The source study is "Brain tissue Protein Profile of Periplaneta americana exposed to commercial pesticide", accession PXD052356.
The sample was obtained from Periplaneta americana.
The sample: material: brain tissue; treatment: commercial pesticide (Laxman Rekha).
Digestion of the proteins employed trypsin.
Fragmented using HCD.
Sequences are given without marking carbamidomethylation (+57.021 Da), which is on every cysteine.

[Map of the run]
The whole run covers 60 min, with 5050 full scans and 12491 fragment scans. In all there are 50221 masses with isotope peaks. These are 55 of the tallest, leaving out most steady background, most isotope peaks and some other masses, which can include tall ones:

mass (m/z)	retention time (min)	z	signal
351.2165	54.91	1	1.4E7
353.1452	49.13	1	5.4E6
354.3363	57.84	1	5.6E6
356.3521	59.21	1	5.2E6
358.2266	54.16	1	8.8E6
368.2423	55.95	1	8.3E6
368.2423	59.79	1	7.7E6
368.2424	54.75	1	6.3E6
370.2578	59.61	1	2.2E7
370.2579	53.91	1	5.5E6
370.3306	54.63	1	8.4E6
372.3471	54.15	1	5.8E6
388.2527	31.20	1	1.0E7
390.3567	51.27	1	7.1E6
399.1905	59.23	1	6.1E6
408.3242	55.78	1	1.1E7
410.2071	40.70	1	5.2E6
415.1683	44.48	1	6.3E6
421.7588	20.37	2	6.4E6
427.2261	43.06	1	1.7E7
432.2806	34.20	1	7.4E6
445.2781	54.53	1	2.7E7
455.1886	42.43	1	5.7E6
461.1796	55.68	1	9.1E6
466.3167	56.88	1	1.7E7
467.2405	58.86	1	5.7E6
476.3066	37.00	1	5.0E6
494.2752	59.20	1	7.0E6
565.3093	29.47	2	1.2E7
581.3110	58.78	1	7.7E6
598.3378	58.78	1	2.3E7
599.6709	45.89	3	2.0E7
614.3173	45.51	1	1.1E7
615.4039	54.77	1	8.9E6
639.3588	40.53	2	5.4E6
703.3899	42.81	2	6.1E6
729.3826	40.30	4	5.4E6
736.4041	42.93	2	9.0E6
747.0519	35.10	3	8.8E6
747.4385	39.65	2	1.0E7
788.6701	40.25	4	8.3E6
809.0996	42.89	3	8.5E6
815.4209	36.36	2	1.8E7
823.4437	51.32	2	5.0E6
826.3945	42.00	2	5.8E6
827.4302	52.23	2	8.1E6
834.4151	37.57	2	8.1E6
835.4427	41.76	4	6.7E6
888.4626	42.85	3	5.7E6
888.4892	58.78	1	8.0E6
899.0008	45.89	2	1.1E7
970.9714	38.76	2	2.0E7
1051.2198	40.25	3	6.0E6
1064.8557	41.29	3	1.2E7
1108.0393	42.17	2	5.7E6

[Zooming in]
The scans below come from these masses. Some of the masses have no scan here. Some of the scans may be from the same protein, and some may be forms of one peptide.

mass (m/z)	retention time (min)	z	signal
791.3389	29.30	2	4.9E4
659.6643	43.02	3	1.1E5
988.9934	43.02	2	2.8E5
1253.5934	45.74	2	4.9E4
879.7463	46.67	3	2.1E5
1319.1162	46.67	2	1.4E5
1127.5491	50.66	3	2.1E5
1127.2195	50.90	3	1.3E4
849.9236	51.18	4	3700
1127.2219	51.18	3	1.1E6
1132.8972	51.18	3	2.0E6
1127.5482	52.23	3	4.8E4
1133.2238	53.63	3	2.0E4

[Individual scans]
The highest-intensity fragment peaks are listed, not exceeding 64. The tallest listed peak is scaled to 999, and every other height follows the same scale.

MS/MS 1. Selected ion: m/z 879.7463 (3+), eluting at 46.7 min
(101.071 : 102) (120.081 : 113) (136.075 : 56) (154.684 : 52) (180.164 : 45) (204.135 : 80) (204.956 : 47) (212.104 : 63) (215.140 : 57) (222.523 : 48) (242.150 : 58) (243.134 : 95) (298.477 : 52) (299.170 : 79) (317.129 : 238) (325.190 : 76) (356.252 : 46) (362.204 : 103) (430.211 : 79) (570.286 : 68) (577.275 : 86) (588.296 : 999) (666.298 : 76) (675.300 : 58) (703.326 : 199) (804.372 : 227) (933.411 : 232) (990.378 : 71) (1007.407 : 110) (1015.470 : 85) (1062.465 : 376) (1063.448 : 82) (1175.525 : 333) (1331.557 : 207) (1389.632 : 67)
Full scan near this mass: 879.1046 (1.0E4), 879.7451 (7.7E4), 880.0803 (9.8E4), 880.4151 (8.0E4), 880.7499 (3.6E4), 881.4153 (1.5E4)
Candidate: MGQLFDDAELQTLIEETDPEGTGK [almost certain]
Source protein: Putative Per a 6 isoallergen (A0A2P0XIY8)
Identified fragments:
- imm. Q, 101.071
- imm. F, 120.081
- y2, 204.135
- int(TL), 215.140
- int(QL), 242.150
- int(EL), 243.134
- int(GQL), 299.170
- b3, 317.129
- y4, 362.204
- b4, 430.211
- y6-H2O, 570.286
- b5, 577.275
- y6, 588.296
- y7, 703.326
- y8, 804.372
- y9, 933.411
- b9-NH3, 990.378
- b9, 1007.407
- y10, 1062.465
- y11, 1175.525

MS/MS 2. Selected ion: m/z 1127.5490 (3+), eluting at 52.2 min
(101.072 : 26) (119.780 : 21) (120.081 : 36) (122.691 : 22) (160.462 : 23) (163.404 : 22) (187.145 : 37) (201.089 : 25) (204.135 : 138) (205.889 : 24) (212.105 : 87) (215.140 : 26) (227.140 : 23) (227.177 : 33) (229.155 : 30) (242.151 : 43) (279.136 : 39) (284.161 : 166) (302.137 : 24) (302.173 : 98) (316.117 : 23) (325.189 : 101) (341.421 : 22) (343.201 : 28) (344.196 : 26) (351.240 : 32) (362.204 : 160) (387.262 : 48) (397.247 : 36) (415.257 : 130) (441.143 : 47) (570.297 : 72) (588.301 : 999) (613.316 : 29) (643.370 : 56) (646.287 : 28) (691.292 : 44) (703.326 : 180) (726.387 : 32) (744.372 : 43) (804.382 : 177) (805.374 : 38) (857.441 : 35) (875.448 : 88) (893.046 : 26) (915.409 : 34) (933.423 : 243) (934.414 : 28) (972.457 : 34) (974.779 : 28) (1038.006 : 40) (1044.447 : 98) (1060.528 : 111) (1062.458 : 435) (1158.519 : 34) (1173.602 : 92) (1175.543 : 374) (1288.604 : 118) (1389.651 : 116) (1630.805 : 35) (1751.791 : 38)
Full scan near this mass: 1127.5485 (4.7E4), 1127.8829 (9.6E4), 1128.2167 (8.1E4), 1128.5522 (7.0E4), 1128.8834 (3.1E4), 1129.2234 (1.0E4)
Against scan 1, the neutral mass is about 743.41 Da heavier. The peaks in common include scan 1's y2, y4, y6, y7, y8, y9, y10 and y11. Shifted by that mass: that scan's b3 to 1060.528 (b10 here), b4 to 1173.602 (b11 here).
Candidate: ISTILN[Deamidated]TMGQLFDDAELQTLIEETDPEGTGK [almost certain]
Source protein: Putative Per a 6 isoallergen (A0A2P0XIY8)
Identified fragments:
- imm. Q, 101.072
- imm. F, 120.081
- int(TI-CO), 187.145
- int(AE), 201.089
- y2, 204.135
- int(TI), 215.140
- int(IL), 227.177
- int(QL), 242.151
- b3-H2O, 284.161
- b3, 302.173
- int(DAE), 316.117
- y4-H2O, 344.196
- y4, 362.204
- a4, 387.262
- b4-H2O, 397.247
- b4, 415.257
- y6-H2O, 570.297
- y6, 588.301
- b6, 643.370
- y7, 703.326
- y8, 804.382
- b8-H2O, 857.441
- b8, 875.448
- y9-H2O, 915.409
- y9, 933.423
- y10-H2O, 1044.447
- b10, 1060.528
- y10, 1062.458
- y11-NH3, 1158.519
- b11, 1173.602
- y11, 1175.543
- y12, 1288.604
- y13, 1389.651
- y15, 1630.805

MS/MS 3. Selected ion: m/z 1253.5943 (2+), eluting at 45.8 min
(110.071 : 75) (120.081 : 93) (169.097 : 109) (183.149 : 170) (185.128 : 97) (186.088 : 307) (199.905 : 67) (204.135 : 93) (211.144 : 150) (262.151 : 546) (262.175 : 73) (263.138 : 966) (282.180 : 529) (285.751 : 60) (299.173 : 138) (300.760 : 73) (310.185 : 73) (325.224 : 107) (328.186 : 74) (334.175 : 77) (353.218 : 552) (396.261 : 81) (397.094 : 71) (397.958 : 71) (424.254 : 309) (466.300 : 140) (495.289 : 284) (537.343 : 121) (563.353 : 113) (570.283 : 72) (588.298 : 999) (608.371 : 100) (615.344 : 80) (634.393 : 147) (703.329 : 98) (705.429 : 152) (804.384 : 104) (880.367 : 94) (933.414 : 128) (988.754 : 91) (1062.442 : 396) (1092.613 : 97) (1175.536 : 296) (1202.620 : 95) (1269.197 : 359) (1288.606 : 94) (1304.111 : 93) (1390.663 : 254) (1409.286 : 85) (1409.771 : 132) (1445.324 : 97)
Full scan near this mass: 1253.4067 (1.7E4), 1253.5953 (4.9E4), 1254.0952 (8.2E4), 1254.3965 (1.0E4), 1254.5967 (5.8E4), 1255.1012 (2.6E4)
Relative to scan 1, the neutral mass is about 131.04 Da lighter. Shared peaks include that scan's y2, y6, y7, y8, y9, y10 and y11. Shifted by that mass: that scan's b3 to 186.088 (b2 here), b4 to 299.173 (b3 here).
Candidate: GQLFDDAELQTLIEETDPEGTGK [highly likely]
Source protein: Putative Per a 6 isoallergen (A0A2P0XIY8)
Identified fragments:
- imm. F, 120.081
- b2, 186.088
- y2, 204.135
- b3, 299.173
- y6-H2O, 570.283
- y6, 588.298
- y7, 703.329
- y8, 804.384
- y9, 933.414
- y10, 1062.442
- y11, 1175.536
- y12, 1288.606

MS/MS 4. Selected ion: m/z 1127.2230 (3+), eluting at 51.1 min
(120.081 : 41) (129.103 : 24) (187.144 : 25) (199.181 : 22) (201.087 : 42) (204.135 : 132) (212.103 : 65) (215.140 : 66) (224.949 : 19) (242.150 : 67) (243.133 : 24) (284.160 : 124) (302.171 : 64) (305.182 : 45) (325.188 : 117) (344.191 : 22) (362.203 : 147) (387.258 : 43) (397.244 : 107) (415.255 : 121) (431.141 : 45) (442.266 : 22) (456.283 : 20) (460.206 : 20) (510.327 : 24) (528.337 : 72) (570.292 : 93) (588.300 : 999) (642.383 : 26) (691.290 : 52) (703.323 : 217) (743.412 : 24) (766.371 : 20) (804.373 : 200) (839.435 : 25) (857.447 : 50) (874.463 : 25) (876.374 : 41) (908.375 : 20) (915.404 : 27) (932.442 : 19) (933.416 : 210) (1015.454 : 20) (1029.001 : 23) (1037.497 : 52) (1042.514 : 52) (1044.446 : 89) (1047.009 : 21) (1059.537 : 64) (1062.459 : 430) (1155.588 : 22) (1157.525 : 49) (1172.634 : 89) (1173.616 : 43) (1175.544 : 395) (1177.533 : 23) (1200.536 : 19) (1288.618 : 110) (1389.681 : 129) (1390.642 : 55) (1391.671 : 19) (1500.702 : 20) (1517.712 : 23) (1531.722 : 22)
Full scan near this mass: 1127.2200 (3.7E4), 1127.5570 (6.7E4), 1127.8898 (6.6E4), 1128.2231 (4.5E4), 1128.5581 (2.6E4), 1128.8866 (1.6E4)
Against scan 2, this peptide measures about 0.98 Da lighter. Shared peaks include scan 2's y4, y6, y7, y8, y9, y10, y11 and y12. Shifted by that mass: that scan's b6 to 642.383, b8 to 874.463, b11 to 1172.634.
Candidate: ISTILNTMGQLFDDAELQTLIEETDPEGTGK [almost certain]
Source protein: Putative Per a 6 isoallergen (A0A2P0XIY8)
Identified fragments:
- imm. F, 120.081
- y1-H2O, 129.103
- int(TI-CO), 187.144
- int(AE), 201.087
- y2, 204.135
- int(TI), 215.140
- int(QL), 242.150
- int(EL), 243.133
- b3-H2O, 284.160
- b3, 302.171
- y3, 305.182
- y4-H2O, 344.191
- y4, 362.203
- a4, 387.258
- b4-H2O, 397.244
- b4, 415.255
- int(DDAE), 431.141
- int(TILN), 442.266
- int(LQTL), 456.283
- b5-H2O, 510.327
- b5, 528.337
- y6-H2O, 570.292
- y6, 588.300
- b6, 642.383
- y7, 703.323
- y8, 804.373
- b8-NH3, 857.447
- b8, 874.463
- y9-H2O, 915.404
- y9, 933.416
- b10-NH3, 1042.514
- y10-H2O, 1044.446
- y10, 1062.459
- y11-H2O, 1157.525
- b11, 1172.634
- y11, 1175.544
- y12, 1288.618
- y13, 1389.681
- y14-NH3, 1500.702

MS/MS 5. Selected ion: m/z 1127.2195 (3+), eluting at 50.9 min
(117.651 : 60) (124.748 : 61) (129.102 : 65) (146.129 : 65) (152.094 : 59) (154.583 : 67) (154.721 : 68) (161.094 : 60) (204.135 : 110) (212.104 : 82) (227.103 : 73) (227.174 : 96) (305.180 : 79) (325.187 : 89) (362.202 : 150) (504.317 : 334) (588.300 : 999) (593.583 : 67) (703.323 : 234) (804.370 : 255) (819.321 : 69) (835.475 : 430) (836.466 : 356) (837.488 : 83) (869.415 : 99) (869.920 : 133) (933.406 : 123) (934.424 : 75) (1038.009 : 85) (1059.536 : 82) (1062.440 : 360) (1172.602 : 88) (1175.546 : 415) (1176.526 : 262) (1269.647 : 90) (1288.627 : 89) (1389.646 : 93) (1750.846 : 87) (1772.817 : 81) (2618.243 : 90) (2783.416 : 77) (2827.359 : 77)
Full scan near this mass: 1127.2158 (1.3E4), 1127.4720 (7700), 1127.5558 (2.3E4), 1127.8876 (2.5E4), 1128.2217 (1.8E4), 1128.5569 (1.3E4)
The same precursor as scan 4 and at about the same time. Shared peaks include that scan's y4, y6, y7, y8, y9, y10, y11 and y12.
Candidate: ISTILNTMGQLFDDAELQTLIEETDPEGTGK [highly likely]
Source protein: Putative Per a 6 isoallergen (A0A2P0XIY8)
Identified fragments:
- y1-H2O, 129.102
- y2, 204.135
- int(PE), 227.103
- int(IL), 227.174
- y3, 305.180
- y4, 362.202
- y6, 588.300
- y7, 703.323
- y8, 804.370
- y9, 933.406
- b10, 1059.536
- y10, 1062.440
- y11, 1175.546
- y12, 1288.627

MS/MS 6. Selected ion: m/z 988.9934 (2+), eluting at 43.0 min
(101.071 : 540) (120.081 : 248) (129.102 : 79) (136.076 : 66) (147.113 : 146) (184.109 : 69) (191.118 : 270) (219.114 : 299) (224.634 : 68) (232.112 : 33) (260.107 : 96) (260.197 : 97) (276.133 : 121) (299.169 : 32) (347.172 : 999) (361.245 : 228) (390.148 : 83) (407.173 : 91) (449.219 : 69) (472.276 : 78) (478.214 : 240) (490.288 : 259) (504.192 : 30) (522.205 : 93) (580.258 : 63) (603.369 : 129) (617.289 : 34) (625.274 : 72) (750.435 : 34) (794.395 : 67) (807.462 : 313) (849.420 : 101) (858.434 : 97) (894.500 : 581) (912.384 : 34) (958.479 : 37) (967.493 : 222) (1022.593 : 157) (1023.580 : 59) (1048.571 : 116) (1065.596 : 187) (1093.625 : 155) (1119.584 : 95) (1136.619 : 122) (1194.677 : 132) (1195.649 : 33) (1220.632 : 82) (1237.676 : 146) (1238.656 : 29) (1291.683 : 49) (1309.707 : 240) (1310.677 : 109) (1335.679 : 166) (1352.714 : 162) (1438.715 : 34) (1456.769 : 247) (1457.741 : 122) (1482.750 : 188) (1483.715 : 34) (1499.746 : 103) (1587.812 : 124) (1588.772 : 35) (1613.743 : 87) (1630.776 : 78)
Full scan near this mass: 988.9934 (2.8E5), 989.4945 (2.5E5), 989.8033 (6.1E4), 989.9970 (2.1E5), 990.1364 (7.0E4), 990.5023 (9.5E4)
Candidate: AFQMFDTAK[Carbamyl]SGFIETLK [highly likely]
Source protein: Putative Per a 6 isoallergen (A0A2P0XIY8)
Identified fragments:
- imm. Q, 101.071
- imm. F, 120.081
- y1-H2O, 129.102
- y1, 147.113
- a2, 191.118
- b2, 219.114
- int(QM-CO), 232.112
- int(QM), 260.107
- y2, 260.197
- int(FQ), 276.133
- b3, 347.172
- y3, 361.245
- int(FQM), 407.173
- y4-H2O, 472.276
- b4, 478.214
- y4, 490.288
- int(QMFD), 522.205
- y5, 603.369
- b5, 625.274
- y6, 750.435
- y7, 807.462
- y8, 894.500
- b8, 912.384
- y9-NH3, 1048.571
- y9, 1065.596
- y10-NH3, 1119.584
- y10, 1136.619
- y11-NH3, 1220.632
- y11, 1237.676
- y12-NH3, 1335.679
- y12, 1352.714
- y13-NH3, 1482.750
- y13, 1499.746

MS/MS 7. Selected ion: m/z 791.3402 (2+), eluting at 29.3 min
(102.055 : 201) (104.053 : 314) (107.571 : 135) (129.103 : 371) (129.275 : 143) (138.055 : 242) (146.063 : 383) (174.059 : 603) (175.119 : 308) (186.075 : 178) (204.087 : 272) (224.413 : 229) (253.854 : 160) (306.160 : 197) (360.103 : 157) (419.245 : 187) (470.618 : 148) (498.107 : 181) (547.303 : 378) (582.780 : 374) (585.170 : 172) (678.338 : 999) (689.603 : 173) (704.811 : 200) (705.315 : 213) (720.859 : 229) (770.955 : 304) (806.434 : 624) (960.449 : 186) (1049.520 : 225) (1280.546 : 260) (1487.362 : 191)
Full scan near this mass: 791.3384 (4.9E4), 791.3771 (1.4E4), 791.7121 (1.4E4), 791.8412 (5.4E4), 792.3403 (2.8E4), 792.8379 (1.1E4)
Candidate: [Acetyl]-MEDDDQKMQIMR [almost certain]
Source protein: Putative Per a 6 isoallergen (A0A2P0XIY8)
Identified fragments:
- imm. E, 102.055
- imm. M, 104.053
- a1, 146.063
- b1, 174.059
- y1, 175.119
- y2, 306.160
- int(EDD), 360.103
- y3, 419.245
- y4, 547.303
- y9 2+, 582.780
- y5, 678.338
- y11 2+, 704.811
- y11 2+ isotope, 705.315
- y6, 806.434
- y8, 1049.520

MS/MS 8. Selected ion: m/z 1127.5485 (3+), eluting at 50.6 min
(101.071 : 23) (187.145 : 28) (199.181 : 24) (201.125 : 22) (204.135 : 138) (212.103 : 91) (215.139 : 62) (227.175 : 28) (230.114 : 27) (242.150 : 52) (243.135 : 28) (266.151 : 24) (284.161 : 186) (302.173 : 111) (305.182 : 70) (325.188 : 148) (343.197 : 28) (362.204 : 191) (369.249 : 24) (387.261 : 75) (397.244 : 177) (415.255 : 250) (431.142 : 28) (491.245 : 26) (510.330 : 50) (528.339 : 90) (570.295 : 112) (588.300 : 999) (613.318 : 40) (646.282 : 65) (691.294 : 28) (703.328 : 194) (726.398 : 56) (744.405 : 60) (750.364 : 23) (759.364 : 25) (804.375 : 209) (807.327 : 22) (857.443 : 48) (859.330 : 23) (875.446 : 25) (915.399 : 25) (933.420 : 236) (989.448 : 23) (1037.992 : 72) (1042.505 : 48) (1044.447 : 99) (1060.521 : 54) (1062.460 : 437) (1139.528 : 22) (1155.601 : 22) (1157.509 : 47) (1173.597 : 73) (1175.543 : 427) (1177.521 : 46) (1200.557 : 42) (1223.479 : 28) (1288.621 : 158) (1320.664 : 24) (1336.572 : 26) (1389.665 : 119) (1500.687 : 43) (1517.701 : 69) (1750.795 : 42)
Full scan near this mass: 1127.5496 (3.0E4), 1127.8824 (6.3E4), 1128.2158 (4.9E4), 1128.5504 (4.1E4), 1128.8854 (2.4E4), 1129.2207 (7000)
Same precursor as scan 2, but 2 min earlier. The peaks in common include scan 2's y6, y7, y8, y9, y10, y11, y12 and y13.
Candidate: ISTILN[Deamidated]TMGQLFDDAELQTLIEETDPEGTGK [highly likely]
Source protein: Putative Per a 6 isoallergen (A0A2P0XIY8)
Identified fragments:
- imm. Q, 101.071
- int(TI-CO), 187.145
- int(IL-CO), 199.181
- b2, 201.125
- y2, 204.135
- int(QT-H2O), 212.103
- int(TI), 215.139
- int(IL), 227.175
- int(QT), 230.114
- int(QL), 242.150
- int(EL), 243.135
- b3-H2O, 284.161
- b3, 302.173
- y3, 305.182
- int(LQT-H2O), 325.188
- int(LQT), 343.197
- y4, 362.204
- a4, 387.261
- b4-H2O, 397.244
- b4, 415.255
- int(DDAE), 431.142
- y5, 491.245
- b5-H2O, 510.330
- b5, 528.339
- y6-H2O, 570.295
- y6, 588.300
- y7, 703.328
- b7-H2O, 726.398
- b7, 744.405
- y14-H2O 2+, 750.364
- y14 2+, 759.364
- y8, 804.375
- b8-H2O, 857.443
- b8, 875.446
- y9-H2O, 915.399
- y9, 933.420
- b10-H2O, 1042.505
- y10-H2O, 1044.447
- b10, 1060.521
- y10, 1062.460
- b11-H2O, 1155.601
- y11-H2O, 1157.509
- b11, 1173.597
- y11, 1175.543
- y12, 1288.621
- b12, 1320.664
- y13, 1389.665
- y14-NH3, 1500.687
- b16, 1750.795

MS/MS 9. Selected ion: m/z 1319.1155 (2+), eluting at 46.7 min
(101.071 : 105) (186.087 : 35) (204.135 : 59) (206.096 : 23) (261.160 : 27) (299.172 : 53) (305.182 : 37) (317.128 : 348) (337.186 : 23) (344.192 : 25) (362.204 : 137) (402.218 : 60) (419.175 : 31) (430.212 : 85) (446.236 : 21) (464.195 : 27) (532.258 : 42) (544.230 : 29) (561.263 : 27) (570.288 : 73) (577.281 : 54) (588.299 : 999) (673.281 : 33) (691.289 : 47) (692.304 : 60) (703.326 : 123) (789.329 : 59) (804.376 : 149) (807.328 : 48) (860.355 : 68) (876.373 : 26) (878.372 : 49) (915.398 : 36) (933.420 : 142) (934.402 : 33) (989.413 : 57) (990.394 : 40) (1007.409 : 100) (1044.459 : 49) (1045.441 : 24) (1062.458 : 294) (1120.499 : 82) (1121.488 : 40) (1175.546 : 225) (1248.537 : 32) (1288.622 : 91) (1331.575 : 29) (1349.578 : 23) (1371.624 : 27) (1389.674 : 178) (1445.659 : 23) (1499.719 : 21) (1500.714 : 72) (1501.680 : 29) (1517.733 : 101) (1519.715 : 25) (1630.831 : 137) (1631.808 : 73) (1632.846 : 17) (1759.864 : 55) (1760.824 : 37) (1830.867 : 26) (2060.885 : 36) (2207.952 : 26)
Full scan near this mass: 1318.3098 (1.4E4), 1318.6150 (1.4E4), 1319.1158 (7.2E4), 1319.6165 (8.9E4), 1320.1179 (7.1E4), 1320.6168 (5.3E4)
The same neutral mass as scan 1, at another charge and at about the same time. Shared peaks include scan 1's y2, y4, y6, y7, y8, y9, y10 and y11.
Candidate: MGQLFDDAELQTLIEETDPEGTGK [almost certain]
Source protein: Putative Per a 6 isoallergen (A0A2P0XIY8)
Identified fragments:
- imm. Q, 101.071
- int(GQ), 186.087
- y2, 204.135
- int(LF), 261.160
- int(GQL), 299.172
- y3, 305.182
- b3, 317.128
- y4-H2O, 344.192
- y4, 362.204
- a4, 402.218
- b4, 430.212
- y6-H2O, 570.288
- b5, 577.281
- y6, 588.299
- b6, 692.304
- y7, 703.326
- b7-H2O, 789.329
- y8, 804.376
- b7, 807.328
- b8-H2O, 860.355
- b8, 878.372
- y9-H2O, 915.398
- y9, 933.420
- b9-H2O, 989.413
- b9-NH3, 990.394
- b9, 1007.409
- y10-NH3, 1045.441
- y10, 1062.458
- b10, 1120.499
- y11, 1175.546
- y12, 1288.622
- y13, 1389.674
- b13-NH3, 1445.659
- y14-H2O, 1499.719
- y14-NH3, 1500.714
- y14, 1517.733
- y15, 1630.831
- y16, 1759.864

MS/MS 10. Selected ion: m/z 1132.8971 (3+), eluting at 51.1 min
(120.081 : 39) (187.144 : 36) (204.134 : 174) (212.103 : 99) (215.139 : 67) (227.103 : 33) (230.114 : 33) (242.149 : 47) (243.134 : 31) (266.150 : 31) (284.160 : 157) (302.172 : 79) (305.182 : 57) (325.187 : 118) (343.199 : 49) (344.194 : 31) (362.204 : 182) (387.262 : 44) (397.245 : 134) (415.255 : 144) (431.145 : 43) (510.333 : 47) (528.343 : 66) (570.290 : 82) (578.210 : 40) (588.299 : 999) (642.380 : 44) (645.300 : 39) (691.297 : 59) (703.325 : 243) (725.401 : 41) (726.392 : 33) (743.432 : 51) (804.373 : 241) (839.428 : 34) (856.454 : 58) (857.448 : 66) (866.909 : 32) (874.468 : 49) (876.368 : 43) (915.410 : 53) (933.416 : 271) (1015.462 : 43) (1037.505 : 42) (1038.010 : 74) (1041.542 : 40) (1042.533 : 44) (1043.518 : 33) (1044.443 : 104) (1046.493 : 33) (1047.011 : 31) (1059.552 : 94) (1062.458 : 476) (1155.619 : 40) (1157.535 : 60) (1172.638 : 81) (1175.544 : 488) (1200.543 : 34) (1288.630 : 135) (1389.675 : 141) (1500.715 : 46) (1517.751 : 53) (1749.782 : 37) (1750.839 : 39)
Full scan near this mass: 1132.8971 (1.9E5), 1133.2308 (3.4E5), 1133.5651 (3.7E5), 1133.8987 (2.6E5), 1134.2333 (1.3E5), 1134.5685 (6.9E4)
Candidate: ISTILNTM[Oxidation]GQLFDDAELQTLIEETDPEGTGK via the M+1 peak [highly likely]
Source protein: Putative Per a 6 isoallergen (A0A2P0XIY8)
Identified fragments:
- imm. F, 120.081
- int(TI-CO), 187.144
- y2, 204.134
- int(QT-H2O), 212.103
- int(TI), 215.139
- int(PE), 227.103
- int(QT), 230.114
- int(QL), 242.149
- int(EL), 243.134
- b3-H2O, 284.160
- b3, 302.172
- y3, 305.182
- int(LQT-H2O), 325.187
- int(LQT), 343.199
- y4-H2O, 344.194
- y4, 362.204
- a4, 387.262
- b4-H2O, 397.245
- b4, 415.255
- int(DDAE), 431.145
- b5-H2O, 510.333
- b5, 528.343
- y6-H2O, 570.290
- y6, 588.299
- b6, 642.380
- y7, 703.325
- b7, 743.432
- y8, 804.373
- y9-H2O, 915.410
- y9, 933.416
- y10-H2O, 1044.443
- y10, 1062.458
- y11-H2O, 1157.535
- y11, 1175.544
- y12, 1288.630
- y13, 1389.675
- y14-NH3, 1500.715

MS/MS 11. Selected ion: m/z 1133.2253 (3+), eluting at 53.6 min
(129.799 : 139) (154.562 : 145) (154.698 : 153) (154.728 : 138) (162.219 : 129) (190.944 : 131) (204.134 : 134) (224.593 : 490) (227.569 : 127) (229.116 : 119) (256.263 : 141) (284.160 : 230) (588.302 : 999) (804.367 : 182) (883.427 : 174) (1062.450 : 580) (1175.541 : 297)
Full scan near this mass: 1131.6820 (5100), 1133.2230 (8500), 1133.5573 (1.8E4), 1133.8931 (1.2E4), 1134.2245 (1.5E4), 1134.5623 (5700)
Candidate: ISTILNTM[Oxidation]GQLFDDAELQTLIEETDPEGTGK via the M+2 peak [about even]
Source protein: Putative Per a 6 isoallergen (A0A2P0XIY8), if the peptide is right
Identified fragments:
- y2, 204.134
- b3-H2O, 284.160
- y6, 588.302
- y8, 804.367
- y10, 1062.450
- y11, 1175.541

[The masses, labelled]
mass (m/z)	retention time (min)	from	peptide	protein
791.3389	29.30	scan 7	[Acetyl]-MEDDDQKMQIMR	Putative Per a 6 isoallergen (A0A2P0XIY8)
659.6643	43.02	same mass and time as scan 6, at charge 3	AFQMFDTAK[Carbamyl]SGFIETLK	Putative Per a 6 isoallergen (A0A2P0XIY8)
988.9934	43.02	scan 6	AFQMFDTAK[Carbamyl]SGFIETLK	Putative Per a 6 isoallergen (A0A2P0XIY8)
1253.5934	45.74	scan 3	GQLFDDAELQTLIEETDPEGTGK	Putative Per a 6 isoallergen (A0A2P0XIY8)
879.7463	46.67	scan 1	MGQLFDDAELQTLIEETDPEGTGK	Putative Per a 6 isoallergen (A0A2P0XIY8)
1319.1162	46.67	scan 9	MGQLFDDAELQTLIEETDPEGTGK	Putative Per a 6 isoallergen (A0A2P0XIY8)
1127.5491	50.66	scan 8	ISTILN[Deamidated]TMGQLFDDAELQTLIEETDPEGTGK	Putative Per a 6 isoallergen (A0A2P0XIY8)
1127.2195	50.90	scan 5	ISTILNTMGQLFDDAELQTLIEETDPEGTGK	Putative Per a 6 isoallergen (A0A2P0XIY8)
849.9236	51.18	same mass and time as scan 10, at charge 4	ISTILNTM[Oxidation]GQLFDDAELQTLIEETDPEGTGK via the M+1 peak	Putative Per a 6 isoallergen (A0A2P0XIY8)
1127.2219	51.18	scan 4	ISTILNTMGQLFDDAELQTLIEETDPEGTGK	Putative Per a 6 isoallergen (A0A2P0XIY8)
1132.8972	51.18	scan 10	ISTILNTM[Oxidation]GQLFDDAELQTLIEETDPEGTGK via the M+1 peak	Putative Per a 6 isoallergen (A0A2P0XIY8)
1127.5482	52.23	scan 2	ISTILN[Deamidated]TMGQLFDDAELQTLIEETDPEGTGK	Putative Per a 6 isoallergen (A0A2P0XIY8)
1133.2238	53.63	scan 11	ISTILNTM[Oxidation]GQLFDDAELQTLIEETDPEGTGK via the M+2 peak (uncertain)	Putative Per a 6 isoallergen (A0A2P0XIY8), if the peptide is right

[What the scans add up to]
- Scans 1, 2, 3, 4, 5, 6, 7, 8, 9 and 10: 5 peptides of Putative Per a 6 isoallergen (A0A2P0XIY8). These scans cover residues 1-12 and 14-61 of its 150 residues. Scan 11 may belong here too.